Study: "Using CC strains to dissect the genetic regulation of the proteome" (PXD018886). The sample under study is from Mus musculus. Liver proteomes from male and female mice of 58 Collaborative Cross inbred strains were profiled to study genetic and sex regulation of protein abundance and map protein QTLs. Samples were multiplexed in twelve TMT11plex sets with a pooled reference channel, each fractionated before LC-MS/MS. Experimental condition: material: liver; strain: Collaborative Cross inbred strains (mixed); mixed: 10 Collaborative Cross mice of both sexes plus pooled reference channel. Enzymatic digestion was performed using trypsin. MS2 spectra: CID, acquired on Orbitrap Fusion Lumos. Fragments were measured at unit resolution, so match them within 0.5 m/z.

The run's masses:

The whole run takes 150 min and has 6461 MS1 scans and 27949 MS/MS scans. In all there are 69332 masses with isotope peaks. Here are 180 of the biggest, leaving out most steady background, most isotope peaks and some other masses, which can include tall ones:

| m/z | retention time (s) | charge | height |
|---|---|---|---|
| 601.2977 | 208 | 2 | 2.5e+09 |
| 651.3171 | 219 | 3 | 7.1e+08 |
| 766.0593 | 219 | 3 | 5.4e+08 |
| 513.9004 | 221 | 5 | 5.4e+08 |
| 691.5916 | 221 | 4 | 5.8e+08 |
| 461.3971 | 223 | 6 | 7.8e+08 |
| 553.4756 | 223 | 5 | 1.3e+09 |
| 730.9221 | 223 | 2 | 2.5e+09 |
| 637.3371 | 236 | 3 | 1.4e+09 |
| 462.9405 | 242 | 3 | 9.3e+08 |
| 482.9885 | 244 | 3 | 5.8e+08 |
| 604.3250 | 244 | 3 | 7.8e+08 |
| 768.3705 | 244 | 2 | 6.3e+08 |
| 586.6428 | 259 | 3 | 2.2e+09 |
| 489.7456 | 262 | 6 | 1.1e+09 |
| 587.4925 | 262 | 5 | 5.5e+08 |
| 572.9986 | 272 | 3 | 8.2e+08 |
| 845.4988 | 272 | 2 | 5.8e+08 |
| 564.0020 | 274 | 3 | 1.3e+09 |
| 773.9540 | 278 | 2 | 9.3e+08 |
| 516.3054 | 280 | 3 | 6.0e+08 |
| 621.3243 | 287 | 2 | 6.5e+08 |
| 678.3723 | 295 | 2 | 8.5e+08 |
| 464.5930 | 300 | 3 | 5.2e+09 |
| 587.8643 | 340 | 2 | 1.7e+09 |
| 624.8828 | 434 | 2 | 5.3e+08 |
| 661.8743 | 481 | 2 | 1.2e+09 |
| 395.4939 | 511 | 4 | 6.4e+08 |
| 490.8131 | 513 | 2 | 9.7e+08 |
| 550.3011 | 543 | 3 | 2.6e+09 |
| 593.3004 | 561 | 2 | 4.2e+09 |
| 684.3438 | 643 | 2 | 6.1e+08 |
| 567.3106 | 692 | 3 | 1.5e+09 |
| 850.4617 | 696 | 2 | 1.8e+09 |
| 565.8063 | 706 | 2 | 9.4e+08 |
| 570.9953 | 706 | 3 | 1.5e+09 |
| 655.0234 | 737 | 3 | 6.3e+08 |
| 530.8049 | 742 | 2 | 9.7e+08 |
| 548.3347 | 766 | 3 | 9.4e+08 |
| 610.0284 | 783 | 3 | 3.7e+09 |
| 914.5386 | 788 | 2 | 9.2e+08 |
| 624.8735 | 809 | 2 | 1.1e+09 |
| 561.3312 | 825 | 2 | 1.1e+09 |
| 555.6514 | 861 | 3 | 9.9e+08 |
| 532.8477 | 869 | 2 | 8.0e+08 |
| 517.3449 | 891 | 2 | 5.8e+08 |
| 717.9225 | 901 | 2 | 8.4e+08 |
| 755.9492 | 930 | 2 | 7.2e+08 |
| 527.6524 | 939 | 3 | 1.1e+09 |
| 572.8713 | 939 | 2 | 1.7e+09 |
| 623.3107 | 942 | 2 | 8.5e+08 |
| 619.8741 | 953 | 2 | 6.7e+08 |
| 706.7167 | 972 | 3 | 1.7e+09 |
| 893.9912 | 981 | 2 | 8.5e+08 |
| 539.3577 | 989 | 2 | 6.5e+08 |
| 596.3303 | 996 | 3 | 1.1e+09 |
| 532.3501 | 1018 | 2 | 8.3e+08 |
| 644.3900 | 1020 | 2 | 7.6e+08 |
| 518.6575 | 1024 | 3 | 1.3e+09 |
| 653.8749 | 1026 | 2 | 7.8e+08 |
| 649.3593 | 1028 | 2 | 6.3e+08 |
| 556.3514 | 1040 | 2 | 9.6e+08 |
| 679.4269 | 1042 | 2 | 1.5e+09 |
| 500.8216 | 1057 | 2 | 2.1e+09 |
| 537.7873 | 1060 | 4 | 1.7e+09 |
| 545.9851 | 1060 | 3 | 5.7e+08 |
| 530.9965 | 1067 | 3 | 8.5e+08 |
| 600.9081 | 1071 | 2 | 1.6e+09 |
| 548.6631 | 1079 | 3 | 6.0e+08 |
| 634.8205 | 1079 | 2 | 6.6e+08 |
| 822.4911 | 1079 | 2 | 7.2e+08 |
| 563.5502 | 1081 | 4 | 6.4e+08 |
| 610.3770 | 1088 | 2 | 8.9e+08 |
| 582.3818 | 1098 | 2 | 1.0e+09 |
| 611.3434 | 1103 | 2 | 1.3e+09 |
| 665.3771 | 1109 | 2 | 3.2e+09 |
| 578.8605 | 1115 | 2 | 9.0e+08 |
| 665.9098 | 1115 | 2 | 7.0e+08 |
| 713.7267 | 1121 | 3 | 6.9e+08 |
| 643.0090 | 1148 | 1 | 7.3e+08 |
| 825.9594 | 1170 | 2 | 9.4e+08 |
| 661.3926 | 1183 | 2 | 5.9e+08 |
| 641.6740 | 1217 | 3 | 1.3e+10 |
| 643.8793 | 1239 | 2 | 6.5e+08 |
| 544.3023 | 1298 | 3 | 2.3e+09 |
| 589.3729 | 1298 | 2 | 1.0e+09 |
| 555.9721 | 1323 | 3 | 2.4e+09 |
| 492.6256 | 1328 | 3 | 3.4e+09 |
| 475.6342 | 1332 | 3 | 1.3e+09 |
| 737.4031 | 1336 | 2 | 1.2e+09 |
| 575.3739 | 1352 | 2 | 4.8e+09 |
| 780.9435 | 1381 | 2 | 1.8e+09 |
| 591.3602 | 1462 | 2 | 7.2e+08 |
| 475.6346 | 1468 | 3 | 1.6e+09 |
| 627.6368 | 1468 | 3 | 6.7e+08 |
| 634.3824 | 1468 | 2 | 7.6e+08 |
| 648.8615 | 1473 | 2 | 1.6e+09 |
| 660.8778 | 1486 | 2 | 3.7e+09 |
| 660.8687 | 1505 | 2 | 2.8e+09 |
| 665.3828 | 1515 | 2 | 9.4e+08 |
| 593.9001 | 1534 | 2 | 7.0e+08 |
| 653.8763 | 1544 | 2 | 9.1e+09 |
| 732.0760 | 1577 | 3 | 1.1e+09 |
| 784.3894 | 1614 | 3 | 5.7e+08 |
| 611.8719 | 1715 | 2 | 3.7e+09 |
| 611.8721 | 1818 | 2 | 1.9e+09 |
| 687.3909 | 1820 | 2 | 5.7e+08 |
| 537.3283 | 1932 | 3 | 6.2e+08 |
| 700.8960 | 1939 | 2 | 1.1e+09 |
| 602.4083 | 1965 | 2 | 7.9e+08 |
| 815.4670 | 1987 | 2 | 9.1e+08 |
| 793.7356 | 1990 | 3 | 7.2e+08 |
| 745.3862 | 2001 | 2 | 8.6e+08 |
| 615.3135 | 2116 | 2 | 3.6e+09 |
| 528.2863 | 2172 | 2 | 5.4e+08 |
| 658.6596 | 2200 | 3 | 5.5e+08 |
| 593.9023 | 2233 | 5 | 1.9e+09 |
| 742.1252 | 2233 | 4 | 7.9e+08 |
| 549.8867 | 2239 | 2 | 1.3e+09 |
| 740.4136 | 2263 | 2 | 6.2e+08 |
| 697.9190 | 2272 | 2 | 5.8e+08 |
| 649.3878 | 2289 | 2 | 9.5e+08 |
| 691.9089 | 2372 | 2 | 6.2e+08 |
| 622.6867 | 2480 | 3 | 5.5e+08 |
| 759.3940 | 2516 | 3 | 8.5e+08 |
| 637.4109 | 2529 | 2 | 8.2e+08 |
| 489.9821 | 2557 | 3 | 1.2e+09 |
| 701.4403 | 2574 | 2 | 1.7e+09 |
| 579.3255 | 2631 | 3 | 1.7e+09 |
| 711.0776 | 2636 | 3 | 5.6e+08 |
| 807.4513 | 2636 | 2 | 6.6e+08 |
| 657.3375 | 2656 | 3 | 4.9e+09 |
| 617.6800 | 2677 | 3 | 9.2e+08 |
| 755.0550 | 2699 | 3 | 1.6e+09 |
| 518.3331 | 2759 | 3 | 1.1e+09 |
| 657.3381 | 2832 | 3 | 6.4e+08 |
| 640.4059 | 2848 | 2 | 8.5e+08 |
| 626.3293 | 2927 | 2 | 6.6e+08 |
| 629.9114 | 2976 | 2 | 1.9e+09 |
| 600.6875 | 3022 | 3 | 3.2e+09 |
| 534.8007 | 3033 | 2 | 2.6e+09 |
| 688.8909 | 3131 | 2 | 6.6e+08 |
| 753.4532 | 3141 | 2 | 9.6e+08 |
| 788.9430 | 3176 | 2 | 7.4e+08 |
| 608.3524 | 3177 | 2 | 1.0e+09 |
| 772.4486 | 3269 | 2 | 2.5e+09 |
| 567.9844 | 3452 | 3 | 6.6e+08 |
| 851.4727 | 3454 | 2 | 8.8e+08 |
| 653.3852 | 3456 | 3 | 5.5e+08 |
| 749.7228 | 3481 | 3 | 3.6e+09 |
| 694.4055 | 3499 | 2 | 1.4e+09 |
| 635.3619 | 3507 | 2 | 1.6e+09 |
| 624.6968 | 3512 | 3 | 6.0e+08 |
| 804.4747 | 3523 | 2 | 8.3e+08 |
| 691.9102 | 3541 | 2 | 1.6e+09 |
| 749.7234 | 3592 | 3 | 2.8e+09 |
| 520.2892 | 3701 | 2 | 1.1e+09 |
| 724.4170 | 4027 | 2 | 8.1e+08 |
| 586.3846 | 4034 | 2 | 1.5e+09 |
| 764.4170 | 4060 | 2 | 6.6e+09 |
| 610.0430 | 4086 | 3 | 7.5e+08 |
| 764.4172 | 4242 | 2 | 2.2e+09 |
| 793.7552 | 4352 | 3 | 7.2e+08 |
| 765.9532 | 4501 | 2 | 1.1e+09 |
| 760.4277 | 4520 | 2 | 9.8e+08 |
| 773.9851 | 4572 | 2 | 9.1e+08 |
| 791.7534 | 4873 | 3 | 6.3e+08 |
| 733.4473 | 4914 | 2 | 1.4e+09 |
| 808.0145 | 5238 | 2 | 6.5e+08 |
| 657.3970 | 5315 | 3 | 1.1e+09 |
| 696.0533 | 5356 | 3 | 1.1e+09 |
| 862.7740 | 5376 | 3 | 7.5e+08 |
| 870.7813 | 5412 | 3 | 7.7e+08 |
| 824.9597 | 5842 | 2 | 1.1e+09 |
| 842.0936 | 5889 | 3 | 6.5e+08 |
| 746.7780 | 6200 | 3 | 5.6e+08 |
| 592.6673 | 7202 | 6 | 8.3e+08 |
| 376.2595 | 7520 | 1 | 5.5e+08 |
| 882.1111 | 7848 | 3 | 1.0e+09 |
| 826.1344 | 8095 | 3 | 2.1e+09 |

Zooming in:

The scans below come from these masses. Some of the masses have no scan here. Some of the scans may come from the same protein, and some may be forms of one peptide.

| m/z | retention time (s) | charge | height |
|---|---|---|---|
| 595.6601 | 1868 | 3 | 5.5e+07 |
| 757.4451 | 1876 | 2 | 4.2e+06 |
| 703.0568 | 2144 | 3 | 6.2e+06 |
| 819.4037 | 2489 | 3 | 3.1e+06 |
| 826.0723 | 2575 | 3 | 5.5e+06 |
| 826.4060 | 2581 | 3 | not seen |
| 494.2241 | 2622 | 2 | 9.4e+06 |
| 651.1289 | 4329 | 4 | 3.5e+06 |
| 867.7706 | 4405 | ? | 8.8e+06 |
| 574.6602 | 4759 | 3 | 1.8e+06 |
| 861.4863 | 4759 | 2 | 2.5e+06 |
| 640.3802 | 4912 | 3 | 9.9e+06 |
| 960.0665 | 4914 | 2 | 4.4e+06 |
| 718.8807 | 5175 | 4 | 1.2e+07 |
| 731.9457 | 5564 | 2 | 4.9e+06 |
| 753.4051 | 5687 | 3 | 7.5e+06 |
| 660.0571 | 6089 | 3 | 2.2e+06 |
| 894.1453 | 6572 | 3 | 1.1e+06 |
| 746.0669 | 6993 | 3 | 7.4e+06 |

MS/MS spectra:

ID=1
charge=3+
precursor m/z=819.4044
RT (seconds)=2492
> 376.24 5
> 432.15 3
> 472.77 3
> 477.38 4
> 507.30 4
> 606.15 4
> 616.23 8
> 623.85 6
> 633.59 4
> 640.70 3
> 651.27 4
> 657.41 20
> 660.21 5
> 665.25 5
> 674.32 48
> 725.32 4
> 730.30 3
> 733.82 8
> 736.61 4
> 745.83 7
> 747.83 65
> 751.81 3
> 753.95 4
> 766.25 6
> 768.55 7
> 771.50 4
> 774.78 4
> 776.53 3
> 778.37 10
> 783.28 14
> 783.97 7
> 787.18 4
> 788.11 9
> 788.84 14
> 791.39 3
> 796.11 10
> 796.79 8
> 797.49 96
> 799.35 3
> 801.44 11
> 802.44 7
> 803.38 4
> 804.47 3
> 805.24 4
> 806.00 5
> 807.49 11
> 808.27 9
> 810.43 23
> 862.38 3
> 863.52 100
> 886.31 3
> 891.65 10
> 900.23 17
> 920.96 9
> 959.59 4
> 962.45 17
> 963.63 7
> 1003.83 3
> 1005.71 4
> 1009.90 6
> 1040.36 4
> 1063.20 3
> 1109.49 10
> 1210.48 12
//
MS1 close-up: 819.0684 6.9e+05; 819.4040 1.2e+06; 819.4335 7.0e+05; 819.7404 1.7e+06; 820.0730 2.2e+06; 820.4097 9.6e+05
Peptide call: (tmt)-SPSDMATSGFHFVPC(cam)ETK(tmt)
ID confidence: 99%
Peak labels:
ion	m/z
y1+	376.24
y5++	432.15
y2+	477.38
b4+	616.23
b11++	674.32
b12++	747.83
y4+	766.25
b13-H2O++ or b13-NH3++	788.84
b13++	797.49
y5+	863.52
y14++	920.96
y6+	962.45
y6+ isotope	963.63
y7+	1109.49
b10+	1210.48

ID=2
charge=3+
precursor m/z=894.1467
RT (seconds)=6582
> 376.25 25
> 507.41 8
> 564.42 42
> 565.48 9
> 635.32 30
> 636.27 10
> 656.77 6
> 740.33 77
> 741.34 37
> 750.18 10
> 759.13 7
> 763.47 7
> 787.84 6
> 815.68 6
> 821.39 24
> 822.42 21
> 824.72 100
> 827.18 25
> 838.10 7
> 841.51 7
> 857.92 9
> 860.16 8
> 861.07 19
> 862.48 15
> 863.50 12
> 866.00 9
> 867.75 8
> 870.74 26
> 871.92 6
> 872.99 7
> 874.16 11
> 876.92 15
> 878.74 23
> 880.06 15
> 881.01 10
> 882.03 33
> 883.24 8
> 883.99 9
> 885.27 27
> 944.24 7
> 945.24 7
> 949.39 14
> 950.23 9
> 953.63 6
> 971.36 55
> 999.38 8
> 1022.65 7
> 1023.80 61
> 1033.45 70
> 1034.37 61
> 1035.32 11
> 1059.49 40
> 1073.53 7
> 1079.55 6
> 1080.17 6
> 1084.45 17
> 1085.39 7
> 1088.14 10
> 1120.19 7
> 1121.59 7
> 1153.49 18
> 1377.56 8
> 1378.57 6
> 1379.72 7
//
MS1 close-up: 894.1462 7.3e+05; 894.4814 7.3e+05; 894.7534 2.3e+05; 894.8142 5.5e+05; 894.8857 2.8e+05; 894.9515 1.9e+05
Peptide call: (tmt)-FSLYPPVPGQESSLQWAGMK(tmt)
ID confidence: 90%
Peak labels:
ion	m/z
y1+	376.25
y3+	564.42
y3+ isotope	565.48
y4+	635.32
y4+ isotope	636.27
b4+	740.33
b4+ isotope	741.34
y5+	821.39
y13++	824.72
y14++	874.16
y6+	949.39
y6+ isotope	950.23
y16++	971.36
b16++	1023.80
b7+	1033.45
b17++	1059.49
b19++	1153.49

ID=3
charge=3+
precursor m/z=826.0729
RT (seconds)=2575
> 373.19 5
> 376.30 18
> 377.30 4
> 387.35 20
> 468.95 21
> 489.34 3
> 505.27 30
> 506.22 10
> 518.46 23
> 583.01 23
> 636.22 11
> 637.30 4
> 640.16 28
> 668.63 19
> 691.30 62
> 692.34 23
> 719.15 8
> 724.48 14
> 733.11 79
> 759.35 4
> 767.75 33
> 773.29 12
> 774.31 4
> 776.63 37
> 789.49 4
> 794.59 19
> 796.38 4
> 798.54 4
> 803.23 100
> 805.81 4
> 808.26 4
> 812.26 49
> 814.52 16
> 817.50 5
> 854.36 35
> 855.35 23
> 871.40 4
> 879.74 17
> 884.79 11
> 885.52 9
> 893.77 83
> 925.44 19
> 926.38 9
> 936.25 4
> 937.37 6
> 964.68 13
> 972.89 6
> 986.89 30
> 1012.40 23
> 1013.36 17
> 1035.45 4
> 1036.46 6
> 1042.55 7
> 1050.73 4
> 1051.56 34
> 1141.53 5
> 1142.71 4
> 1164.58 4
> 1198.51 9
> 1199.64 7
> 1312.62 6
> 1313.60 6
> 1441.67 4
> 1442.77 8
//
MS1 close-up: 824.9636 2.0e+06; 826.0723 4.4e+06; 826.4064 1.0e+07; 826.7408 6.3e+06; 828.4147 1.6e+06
Peptide call: (tmt)-C(cam)VFHYVEN(deam)GQSAYWEK(tmt)
ID confidence: 50%
Alternatives: (tmt)-C(cam)VFHYVENGQ(deam)SAYWEK(tmt) 50%
Positional isomers that this scan does not fully resolve.
Peak labels (top candidate):
ion	m/z
y1+	376.30
y1+ isotope	377.30
b4++	387.35
b5++	468.95
b2+	489.34
y2+	505.27
y2+ isotope	506.22
b6++	518.46
b7++	583.01
b3+	636.22
b3+ isotope	637.30
b8++	640.16
b9++	668.63
y3+	691.30
y3+ isotope	692.34
b10++	733.11
b11-H2O++ or b11-NH3++	767.75
b4+	773.29
b4+ isotope	774.31
b11++	776.63
b12++	812.26
y4+	854.36
y4+ isotope	855.35
b13-NH3++ or b13-H2O++	884.79
b13++	893.77
y5+	925.44
y5+ isotope	926.38
b5+	936.25
b14++	986.89
y6+	1012.40
y6+ isotope	1013.36
b6+	1035.45
b7+	1164.58
y9+	1312.62
y9+ isotope	1313.60
y10+	1441.67

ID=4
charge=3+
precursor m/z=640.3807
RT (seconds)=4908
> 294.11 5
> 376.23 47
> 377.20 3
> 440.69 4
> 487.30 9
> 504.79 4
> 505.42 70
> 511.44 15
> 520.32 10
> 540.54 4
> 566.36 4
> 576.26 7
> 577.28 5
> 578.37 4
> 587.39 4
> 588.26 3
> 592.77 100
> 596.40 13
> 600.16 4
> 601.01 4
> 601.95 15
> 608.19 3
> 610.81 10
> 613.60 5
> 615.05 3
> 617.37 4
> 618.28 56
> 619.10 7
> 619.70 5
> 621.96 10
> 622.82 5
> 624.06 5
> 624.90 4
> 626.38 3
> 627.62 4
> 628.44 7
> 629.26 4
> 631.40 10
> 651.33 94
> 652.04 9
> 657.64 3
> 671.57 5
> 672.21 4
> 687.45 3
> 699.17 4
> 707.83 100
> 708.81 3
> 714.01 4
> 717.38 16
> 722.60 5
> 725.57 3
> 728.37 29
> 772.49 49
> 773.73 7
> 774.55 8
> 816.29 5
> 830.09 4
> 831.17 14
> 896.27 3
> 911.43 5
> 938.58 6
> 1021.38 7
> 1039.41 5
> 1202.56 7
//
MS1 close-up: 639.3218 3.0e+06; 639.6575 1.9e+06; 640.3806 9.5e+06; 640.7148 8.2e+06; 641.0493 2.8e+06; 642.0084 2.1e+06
Peptide call: (tmt)-QEQIPLTYVLEK(tmt)
ID confidence: 99%
Peak labels:
ion	m/z
y1+	376.23
y1+ isotope	377.20
b2+ or y2-H2O+	487.30
y2+	505.42
b7-H2O++	511.44
b7++	520.32
b8-H2O++	592.77
y8++	596.40
b8++	601.95
y3+	618.28
y3+ isotope	619.10
b9++	651.33
b10++	707.83
y4+	717.38
b4+	728.37
b11++	772.49
b6+	938.58
b7+	1039.41
b8+	1202.56

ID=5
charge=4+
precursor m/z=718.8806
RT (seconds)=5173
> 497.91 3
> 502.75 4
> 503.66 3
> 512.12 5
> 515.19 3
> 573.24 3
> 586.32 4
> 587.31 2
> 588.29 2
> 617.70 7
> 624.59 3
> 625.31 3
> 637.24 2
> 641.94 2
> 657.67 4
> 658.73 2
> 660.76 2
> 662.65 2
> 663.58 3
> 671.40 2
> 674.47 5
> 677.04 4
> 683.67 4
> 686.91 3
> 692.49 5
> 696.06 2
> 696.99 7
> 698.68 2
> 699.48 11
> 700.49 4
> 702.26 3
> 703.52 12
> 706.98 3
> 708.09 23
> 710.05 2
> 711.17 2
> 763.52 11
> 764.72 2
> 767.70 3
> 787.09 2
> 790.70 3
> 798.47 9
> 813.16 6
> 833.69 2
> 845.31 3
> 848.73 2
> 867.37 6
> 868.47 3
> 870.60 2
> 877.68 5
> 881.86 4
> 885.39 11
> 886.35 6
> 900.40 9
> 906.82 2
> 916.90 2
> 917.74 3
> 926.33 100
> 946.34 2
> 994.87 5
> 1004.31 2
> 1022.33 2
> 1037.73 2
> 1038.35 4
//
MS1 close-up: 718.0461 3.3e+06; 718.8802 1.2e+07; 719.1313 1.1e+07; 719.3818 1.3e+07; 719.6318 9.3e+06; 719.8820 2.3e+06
Peptide call: unknown

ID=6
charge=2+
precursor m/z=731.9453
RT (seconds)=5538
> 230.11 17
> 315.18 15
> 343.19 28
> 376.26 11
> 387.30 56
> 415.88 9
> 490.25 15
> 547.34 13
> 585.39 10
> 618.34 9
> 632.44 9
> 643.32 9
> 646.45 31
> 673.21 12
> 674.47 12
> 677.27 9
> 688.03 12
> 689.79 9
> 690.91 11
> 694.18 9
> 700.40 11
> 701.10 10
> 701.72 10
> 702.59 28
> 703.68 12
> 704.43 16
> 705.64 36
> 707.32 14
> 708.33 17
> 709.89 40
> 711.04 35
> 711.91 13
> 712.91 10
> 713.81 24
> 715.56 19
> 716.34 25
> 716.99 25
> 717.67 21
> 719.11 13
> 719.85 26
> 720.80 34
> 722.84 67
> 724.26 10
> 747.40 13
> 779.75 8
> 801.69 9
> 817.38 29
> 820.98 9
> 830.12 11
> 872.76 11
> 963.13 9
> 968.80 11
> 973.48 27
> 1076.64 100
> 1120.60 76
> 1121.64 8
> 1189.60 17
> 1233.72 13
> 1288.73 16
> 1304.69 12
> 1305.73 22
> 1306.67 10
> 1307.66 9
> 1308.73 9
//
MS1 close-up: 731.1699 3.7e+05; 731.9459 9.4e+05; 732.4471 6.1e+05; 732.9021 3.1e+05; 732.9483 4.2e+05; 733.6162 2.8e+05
Peptide call: (tmt)-IFGVTTLDIVR
ID confidence: 99%
Peak labels:
ion	m/z
a1+	315.18
b1+	343.19
y3+	387.30
b2+	490.25
b3+	547.34
a4+	618.34
b4+	646.45
y6+	716.34
prec-H2O++	722.84
b5+	747.40
y7+	817.38
y9+	973.48
b8+	1076.64
y10+	1120.60
y10+ isotope	1121.64
b9+	1189.60
b10+	1288.73

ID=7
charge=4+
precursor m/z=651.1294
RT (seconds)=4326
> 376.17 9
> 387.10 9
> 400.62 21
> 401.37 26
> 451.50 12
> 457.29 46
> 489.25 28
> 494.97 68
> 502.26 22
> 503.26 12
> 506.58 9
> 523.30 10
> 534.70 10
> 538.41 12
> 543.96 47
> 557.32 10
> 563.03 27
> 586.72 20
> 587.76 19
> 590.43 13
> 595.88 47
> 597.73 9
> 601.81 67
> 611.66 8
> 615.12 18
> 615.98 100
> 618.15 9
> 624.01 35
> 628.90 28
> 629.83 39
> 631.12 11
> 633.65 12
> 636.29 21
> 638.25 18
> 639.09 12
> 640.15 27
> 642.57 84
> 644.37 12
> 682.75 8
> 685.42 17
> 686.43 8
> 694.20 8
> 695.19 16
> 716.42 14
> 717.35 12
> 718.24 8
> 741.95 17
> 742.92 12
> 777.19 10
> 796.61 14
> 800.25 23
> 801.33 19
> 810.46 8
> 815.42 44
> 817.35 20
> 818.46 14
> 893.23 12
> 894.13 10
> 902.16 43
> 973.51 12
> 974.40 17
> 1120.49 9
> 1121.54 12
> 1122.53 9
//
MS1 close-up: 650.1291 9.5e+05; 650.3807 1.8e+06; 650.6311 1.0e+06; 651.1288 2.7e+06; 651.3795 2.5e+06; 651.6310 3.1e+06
Compared with scan 6, this peptide measures about 1138.61 Da heavier. Shared peaks include scan 6's y3+, y6+, y7+, y9+ and y10+.
Peptide call: (tmt)-HGVYNPNK(tmt)IFGVTTLDIVR
ID confidence: 95%
Peak labels:
ion	m/z
y3+	387.10
b5++	400.62
a3+ or b9+++	494.97
y4+	502.26
b3+	523.30
b10+++	543.96
b12+++	595.88
y5+	615.12
y6+	716.42
b5+	800.25
b10++	815.42
y7+	817.35
y9+	973.51
y10+	1120.49

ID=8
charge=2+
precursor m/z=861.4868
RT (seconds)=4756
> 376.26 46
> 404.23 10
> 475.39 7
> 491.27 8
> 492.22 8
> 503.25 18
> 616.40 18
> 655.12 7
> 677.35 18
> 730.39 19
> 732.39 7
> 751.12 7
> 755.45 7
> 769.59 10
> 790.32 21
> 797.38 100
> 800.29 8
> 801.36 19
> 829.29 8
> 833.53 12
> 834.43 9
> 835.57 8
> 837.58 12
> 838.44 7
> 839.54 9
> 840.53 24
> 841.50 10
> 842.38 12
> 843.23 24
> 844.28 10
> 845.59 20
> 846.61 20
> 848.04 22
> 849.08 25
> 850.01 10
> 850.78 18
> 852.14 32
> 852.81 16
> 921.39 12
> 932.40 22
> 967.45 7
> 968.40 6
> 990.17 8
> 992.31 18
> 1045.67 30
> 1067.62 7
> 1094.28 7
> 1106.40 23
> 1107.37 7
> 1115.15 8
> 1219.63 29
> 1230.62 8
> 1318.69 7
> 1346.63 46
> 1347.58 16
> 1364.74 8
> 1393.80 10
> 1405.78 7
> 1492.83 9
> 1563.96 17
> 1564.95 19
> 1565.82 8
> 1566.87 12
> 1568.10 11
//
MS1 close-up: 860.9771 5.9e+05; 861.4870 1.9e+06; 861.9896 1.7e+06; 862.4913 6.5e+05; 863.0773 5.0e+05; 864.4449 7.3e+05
Peptide call: (tmt)-SSVINAMLWDK(tmt)
ID confidence: 99%
Peak labels:
ion	m/z
y1+ or a2+	376.26
b2+	404.23
a3+	475.39
y2+	491.27
b3+	503.25
b4+	616.40
y3+	677.35
b5+	730.39
y4+	790.32
b6+	801.36
prec-H2O++	852.14
y5+	921.39
b7+	932.40
y6+	992.31
b8+	1045.67
y7+	1106.40
y7+ isotope	1107.37
y8+	1219.63
b10+	1346.63
b10+ isotope	1347.58
y10+	1405.78

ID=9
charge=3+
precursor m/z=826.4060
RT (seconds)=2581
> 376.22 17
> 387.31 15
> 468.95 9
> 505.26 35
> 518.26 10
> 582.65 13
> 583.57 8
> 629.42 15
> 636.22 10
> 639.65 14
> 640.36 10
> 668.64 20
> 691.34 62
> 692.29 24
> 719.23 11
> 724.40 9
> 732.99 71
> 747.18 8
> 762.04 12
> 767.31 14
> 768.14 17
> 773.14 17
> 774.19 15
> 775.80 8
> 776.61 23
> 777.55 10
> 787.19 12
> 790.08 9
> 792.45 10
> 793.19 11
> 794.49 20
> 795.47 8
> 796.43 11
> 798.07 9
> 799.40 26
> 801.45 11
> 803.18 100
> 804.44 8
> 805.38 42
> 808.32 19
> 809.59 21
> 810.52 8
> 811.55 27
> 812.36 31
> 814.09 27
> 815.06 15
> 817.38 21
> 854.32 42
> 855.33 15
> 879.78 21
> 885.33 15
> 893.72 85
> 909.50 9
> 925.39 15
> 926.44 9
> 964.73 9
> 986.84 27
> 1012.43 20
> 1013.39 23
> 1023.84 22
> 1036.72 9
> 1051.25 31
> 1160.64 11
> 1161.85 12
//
Peptide call: (tmt)-C(cam)VFHYVEN(deam)GQSAYWEK(tmt) via the M+1 peak
ID confidence: 85%
Peak labels:
ion	m/z
y1+	376.22
b4++	387.31
y2+	505.26
b6++	518.26
b3+	636.22
b8++	640.36
b9++	668.64
y3+	691.34
y3+ isotope	692.29
b10++	732.99
b11-H2O++	767.31
b12++	812.36
y4+	854.32
y4+ isotope	855.33
b13++	893.72
y5+	925.39
y5+ isotope	926.44
b14++	986.84
y6+	1012.43
b15++	1051.25

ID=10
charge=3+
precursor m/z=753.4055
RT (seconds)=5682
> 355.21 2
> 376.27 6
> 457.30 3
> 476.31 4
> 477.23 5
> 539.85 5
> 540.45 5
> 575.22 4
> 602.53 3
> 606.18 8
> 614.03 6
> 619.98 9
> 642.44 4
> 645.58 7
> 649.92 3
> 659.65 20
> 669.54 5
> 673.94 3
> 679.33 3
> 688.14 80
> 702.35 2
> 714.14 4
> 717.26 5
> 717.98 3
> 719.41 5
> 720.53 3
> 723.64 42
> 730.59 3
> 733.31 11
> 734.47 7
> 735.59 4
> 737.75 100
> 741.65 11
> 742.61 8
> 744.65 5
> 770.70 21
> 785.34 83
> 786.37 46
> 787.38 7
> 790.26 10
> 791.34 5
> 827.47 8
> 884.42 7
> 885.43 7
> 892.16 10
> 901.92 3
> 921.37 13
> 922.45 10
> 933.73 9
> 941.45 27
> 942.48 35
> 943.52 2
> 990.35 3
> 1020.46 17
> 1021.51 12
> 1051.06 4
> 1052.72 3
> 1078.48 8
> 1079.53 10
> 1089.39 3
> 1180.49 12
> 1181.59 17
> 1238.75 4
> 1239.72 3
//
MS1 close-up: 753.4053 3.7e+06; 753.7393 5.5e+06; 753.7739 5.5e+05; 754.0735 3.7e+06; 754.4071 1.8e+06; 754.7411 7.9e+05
Peptide call: (tmt)-NIFEGMVC(cam)HGVPLVTISR
ID confidence: 99%
Peak labels:
ion	m/z
b2+	457.30
y4+	476.31
y10++	539.85
y5+	575.22
y11++	619.98
b9++	659.65
b10++ or y6+	688.14
b4+	733.31
b4+ isotope	734.47
b11++	737.75
y7+	785.34
y7+ isotope	786.37
b5+	790.26
b5+ isotope	791.34
y8+	884.42
b14++	892.16
b6+	921.37
y9+	941.45
b15++	942.48
b7+	1020.46
b7+ isotope	1021.51
y10+	1078.48
b8+	1180.49

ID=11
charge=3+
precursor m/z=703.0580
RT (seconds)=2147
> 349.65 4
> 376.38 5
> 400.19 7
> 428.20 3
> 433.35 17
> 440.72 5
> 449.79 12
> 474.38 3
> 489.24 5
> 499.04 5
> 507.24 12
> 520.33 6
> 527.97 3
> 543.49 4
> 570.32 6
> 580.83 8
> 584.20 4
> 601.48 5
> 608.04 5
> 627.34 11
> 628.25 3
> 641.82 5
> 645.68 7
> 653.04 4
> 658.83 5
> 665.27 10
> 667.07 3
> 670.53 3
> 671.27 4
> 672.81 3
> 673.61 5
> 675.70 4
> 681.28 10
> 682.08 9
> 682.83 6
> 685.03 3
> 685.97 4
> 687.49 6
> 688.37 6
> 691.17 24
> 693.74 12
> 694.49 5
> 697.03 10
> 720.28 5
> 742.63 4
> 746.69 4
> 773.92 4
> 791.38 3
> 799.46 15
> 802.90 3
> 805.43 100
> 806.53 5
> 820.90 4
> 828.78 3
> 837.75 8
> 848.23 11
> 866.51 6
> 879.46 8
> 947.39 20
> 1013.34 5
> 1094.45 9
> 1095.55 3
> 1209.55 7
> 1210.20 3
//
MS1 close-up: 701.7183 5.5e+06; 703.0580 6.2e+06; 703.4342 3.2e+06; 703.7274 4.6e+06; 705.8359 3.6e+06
Peptide call: (tmt)-VVYEAGVFN(deam)VTAGHGK(tmt)
ID confidence: 99%
Peak labels:
ion	m/z
b2+	428.20
y2+	433.35
y7++	449.79
y8++	507.24
y3+	570.32
y9++	580.83
y4+	627.34
y4+ isotope	628.25
y11++	658.83
y5-NH3+	681.28
y12++	694.49
b4+	720.28
b5+	791.38
y6+	799.46
b14++	837.75
b6+	848.23
b15++	866.51
b7+	947.39
b8+	1094.45
b8+ isotope	1095.55
b9+	1209.55

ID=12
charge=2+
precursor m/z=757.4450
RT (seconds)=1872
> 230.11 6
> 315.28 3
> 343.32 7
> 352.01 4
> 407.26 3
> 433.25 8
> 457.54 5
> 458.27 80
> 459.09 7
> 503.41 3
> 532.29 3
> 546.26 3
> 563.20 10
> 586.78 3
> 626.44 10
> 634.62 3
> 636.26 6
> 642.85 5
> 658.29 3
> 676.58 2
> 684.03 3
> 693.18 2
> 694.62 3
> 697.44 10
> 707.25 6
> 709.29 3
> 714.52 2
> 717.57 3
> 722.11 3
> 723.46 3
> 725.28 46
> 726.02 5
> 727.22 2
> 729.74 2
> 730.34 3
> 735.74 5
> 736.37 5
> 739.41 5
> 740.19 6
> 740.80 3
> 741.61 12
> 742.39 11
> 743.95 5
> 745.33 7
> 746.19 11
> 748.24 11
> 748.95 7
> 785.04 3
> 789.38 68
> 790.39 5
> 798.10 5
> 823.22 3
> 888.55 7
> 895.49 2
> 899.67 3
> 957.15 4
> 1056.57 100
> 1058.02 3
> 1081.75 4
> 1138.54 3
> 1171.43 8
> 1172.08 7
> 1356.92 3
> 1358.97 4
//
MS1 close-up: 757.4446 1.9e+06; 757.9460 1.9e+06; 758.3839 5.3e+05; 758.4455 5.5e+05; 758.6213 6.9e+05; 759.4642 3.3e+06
Peptide call: (tmt)-LDPAVPC(cam)VGK(tmt)
ID confidence: 99%
Peak labels:
ion	m/z
a1+	315.28
b1+	343.32
y2+	433.25
b2+	458.27
b2+ isotope	459.09
y3+	532.29
b4+	626.44
a5+	697.44
b5+	725.28
prec-H2O++	748.24
y5+	789.38
y5+ isotope	790.39
y6+	888.55
y8+	1056.57
b8+	1081.75
b9+	1138.54

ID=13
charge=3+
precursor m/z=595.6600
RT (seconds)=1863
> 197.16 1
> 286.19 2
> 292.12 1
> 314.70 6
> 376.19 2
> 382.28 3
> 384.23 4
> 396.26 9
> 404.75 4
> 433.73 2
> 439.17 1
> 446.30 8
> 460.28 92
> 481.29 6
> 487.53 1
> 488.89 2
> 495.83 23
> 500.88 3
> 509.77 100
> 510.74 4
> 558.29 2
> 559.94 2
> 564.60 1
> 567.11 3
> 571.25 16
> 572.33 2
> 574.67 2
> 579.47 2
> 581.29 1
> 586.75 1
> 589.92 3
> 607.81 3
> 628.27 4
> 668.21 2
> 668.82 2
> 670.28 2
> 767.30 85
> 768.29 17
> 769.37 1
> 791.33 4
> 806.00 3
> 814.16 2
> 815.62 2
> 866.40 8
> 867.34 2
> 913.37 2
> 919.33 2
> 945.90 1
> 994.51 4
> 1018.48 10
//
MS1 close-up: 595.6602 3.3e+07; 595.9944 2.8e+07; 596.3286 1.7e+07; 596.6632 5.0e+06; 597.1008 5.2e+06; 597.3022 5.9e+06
Peptide call: (tmt)-GGHFYQVPVPLADR
ID confidence: 99%
Peak labels:
ion	m/z
y5++	286.19
b4++	314.70
y7++	384.23
b5++	396.26
b6++	460.28
b3+	481.29
b7++	509.77
y5+	571.25
y5+ isotope	572.33
b9++	607.81
b4+	628.27
y7+	767.30
y7+ isotope	768.29
b5+	791.33
b13++	806.00
y8+	866.40
y8+ isotope	867.34
y9+	994.51
b7+	1018.48

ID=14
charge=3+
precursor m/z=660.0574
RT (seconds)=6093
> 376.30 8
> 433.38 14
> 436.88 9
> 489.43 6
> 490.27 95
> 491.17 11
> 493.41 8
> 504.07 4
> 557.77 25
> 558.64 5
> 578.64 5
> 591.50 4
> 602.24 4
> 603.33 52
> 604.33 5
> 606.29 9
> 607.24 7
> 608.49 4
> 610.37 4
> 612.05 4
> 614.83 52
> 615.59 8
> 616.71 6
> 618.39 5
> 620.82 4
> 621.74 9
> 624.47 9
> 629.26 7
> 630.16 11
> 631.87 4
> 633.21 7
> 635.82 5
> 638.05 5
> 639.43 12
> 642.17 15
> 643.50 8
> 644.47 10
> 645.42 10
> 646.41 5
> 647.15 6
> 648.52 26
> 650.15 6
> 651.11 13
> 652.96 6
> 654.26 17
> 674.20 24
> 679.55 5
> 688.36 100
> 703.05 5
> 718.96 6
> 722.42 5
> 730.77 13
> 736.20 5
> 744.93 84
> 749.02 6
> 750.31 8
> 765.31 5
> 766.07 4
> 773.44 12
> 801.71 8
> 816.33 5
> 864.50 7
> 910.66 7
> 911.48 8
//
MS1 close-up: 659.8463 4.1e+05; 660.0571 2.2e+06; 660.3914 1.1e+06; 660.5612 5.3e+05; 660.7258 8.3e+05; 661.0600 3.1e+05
Peptide call: (tmt)-RELLMLENFIGGK(tmt)
ID confidence: 99%
Peak labels:
ion	m/z
y1+	376.30
y2+	433.38
b5++	436.88
y3+	490.27
y3+ isotope	491.17
b6++	493.41
b7++	557.77
y4+	603.33
y4+ isotope	604.33
b8++	614.83
prec-H2O+++	654.26
b9++	688.36
b10++	744.93
y5+	750.31
b11++	773.44
b12++	801.71
y6+	864.50

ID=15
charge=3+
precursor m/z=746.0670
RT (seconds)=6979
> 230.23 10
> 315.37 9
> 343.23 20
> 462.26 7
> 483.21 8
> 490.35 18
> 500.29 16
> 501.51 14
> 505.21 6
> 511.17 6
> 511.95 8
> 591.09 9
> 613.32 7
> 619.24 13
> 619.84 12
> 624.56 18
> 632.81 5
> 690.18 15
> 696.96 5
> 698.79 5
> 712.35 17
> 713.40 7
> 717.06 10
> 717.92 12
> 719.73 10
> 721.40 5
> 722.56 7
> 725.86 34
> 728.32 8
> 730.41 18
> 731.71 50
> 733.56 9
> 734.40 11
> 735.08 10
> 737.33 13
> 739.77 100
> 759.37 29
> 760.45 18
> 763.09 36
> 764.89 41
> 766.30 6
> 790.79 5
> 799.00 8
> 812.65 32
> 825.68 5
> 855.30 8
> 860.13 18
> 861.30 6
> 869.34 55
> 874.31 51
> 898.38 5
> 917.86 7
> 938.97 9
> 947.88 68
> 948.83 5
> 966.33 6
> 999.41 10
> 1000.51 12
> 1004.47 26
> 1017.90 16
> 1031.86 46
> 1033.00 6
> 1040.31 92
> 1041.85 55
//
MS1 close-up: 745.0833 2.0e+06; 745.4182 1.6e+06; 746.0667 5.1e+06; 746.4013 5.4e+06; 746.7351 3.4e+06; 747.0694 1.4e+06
Peptide call: (tmt)-IFPGDTILETGEVIPPMR and a sodium ion in place of a proton (+21.982 Da), position not fixed by the fragments
ID confidence: 90%
Peak labels:
ion	m/z
b1+	343.23
a2+	462.26
y4-NH3+	483.21
b2+	490.35
y4+ or y9++	500.29
y5+	613.32
b9++	619.24
y11++	632.81
y6+	712.35
y6+ isotope	713.40
y13-H2O++	730.41
b5+	759.37
b5+ isotope	760.45
b12++	763.09
b13++	812.65
y15++	825.68
b14-H2O++	860.13
b14++	869.34
y16++	874.31
y8+	898.38
y17++	947.88
y9+	999.41
b17++	1031.86

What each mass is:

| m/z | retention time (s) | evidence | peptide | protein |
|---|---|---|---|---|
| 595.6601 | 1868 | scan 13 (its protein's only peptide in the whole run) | (tmt)-GGHFYQVPVPLADR | Mrps7 (rests on one peptide) |
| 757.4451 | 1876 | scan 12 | (tmt)-LDPAVPC(cam)VGK(tmt) | Nek9 |
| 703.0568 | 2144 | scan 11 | (tmt)-VVYEAGVFN(deam)VTAGHGK(tmt) | Dpys |
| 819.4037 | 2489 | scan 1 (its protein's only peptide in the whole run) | (tmt)-SPSDMATSGFHFVPC(cam)ETK(tmt) | Ttc39b (rests on one peptide) |
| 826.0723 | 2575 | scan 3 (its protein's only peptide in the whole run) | (tmt)-C(cam)VFHYVEN(deam)GQSAYWEK(tmt) (site uncertain) | Cfhr4 (rests on one peptide) |
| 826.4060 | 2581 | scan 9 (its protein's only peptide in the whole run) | (tmt)-C(cam)VFHYVEN(deam)GQSAYWEK(tmt) via the M+1 peak | Cfhr4 (rests on one peptide) |
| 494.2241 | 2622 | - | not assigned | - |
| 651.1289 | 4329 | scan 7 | (tmt)-HGVYNPNK(tmt)IFGVTTLDIVR | Mdh2 |
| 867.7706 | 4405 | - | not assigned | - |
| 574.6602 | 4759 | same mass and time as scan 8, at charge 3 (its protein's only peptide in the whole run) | (tmt)-SSVINAMLWDK(tmt) | Mfn1 (rests on one peptide) |
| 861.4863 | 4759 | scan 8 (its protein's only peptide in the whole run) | (tmt)-SSVINAMLWDK(tmt) | Mfn1 (rests on one peptide) |
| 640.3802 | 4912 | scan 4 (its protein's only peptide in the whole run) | (tmt)-QEQIPLTYVLEK(tmt) | Oma1 (rests on one peptide) |
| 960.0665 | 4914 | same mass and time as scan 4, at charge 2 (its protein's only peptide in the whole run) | (tmt)-QEQIPLTYVLEK(tmt) | Oma1 (rests on one peptide) |
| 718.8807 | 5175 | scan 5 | not assigned | - |
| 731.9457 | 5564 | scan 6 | (tmt)-IFGVTTLDIVR | Mdh2 |
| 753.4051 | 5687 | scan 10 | (tmt)-NIFEGMVC(cam)HGVPLVTISR | Dpys |
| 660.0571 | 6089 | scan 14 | (tmt)-RELLMLENFIGGK(tmt) | Aldh8a1 |
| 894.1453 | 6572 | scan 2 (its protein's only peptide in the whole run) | (tmt)-FSLYPPVPGQESSLQWAGMK(tmt) | Mrps11 (rests on one peptide) |
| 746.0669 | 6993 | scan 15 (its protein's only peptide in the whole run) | (tmt)-IFPGDTILETGEVIPPMR, carrying a sodium ion in place of a proton (+21.982 Da) at an undetermined site | Ndufb6 (rests on one peptide) |

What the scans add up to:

- Scans 6 and 7: 2 peptides of Malate dehydrogenase, mitochondrial (Mdh2, P08249). These scans cover residues 158-176 of its 338 residues.
- Scans 10 and 11: 2 peptides of Dihydropyrimidinase (Dpys, Q9EQF5). These scans cover residues 426-443 and 446-461 of its 519 residues.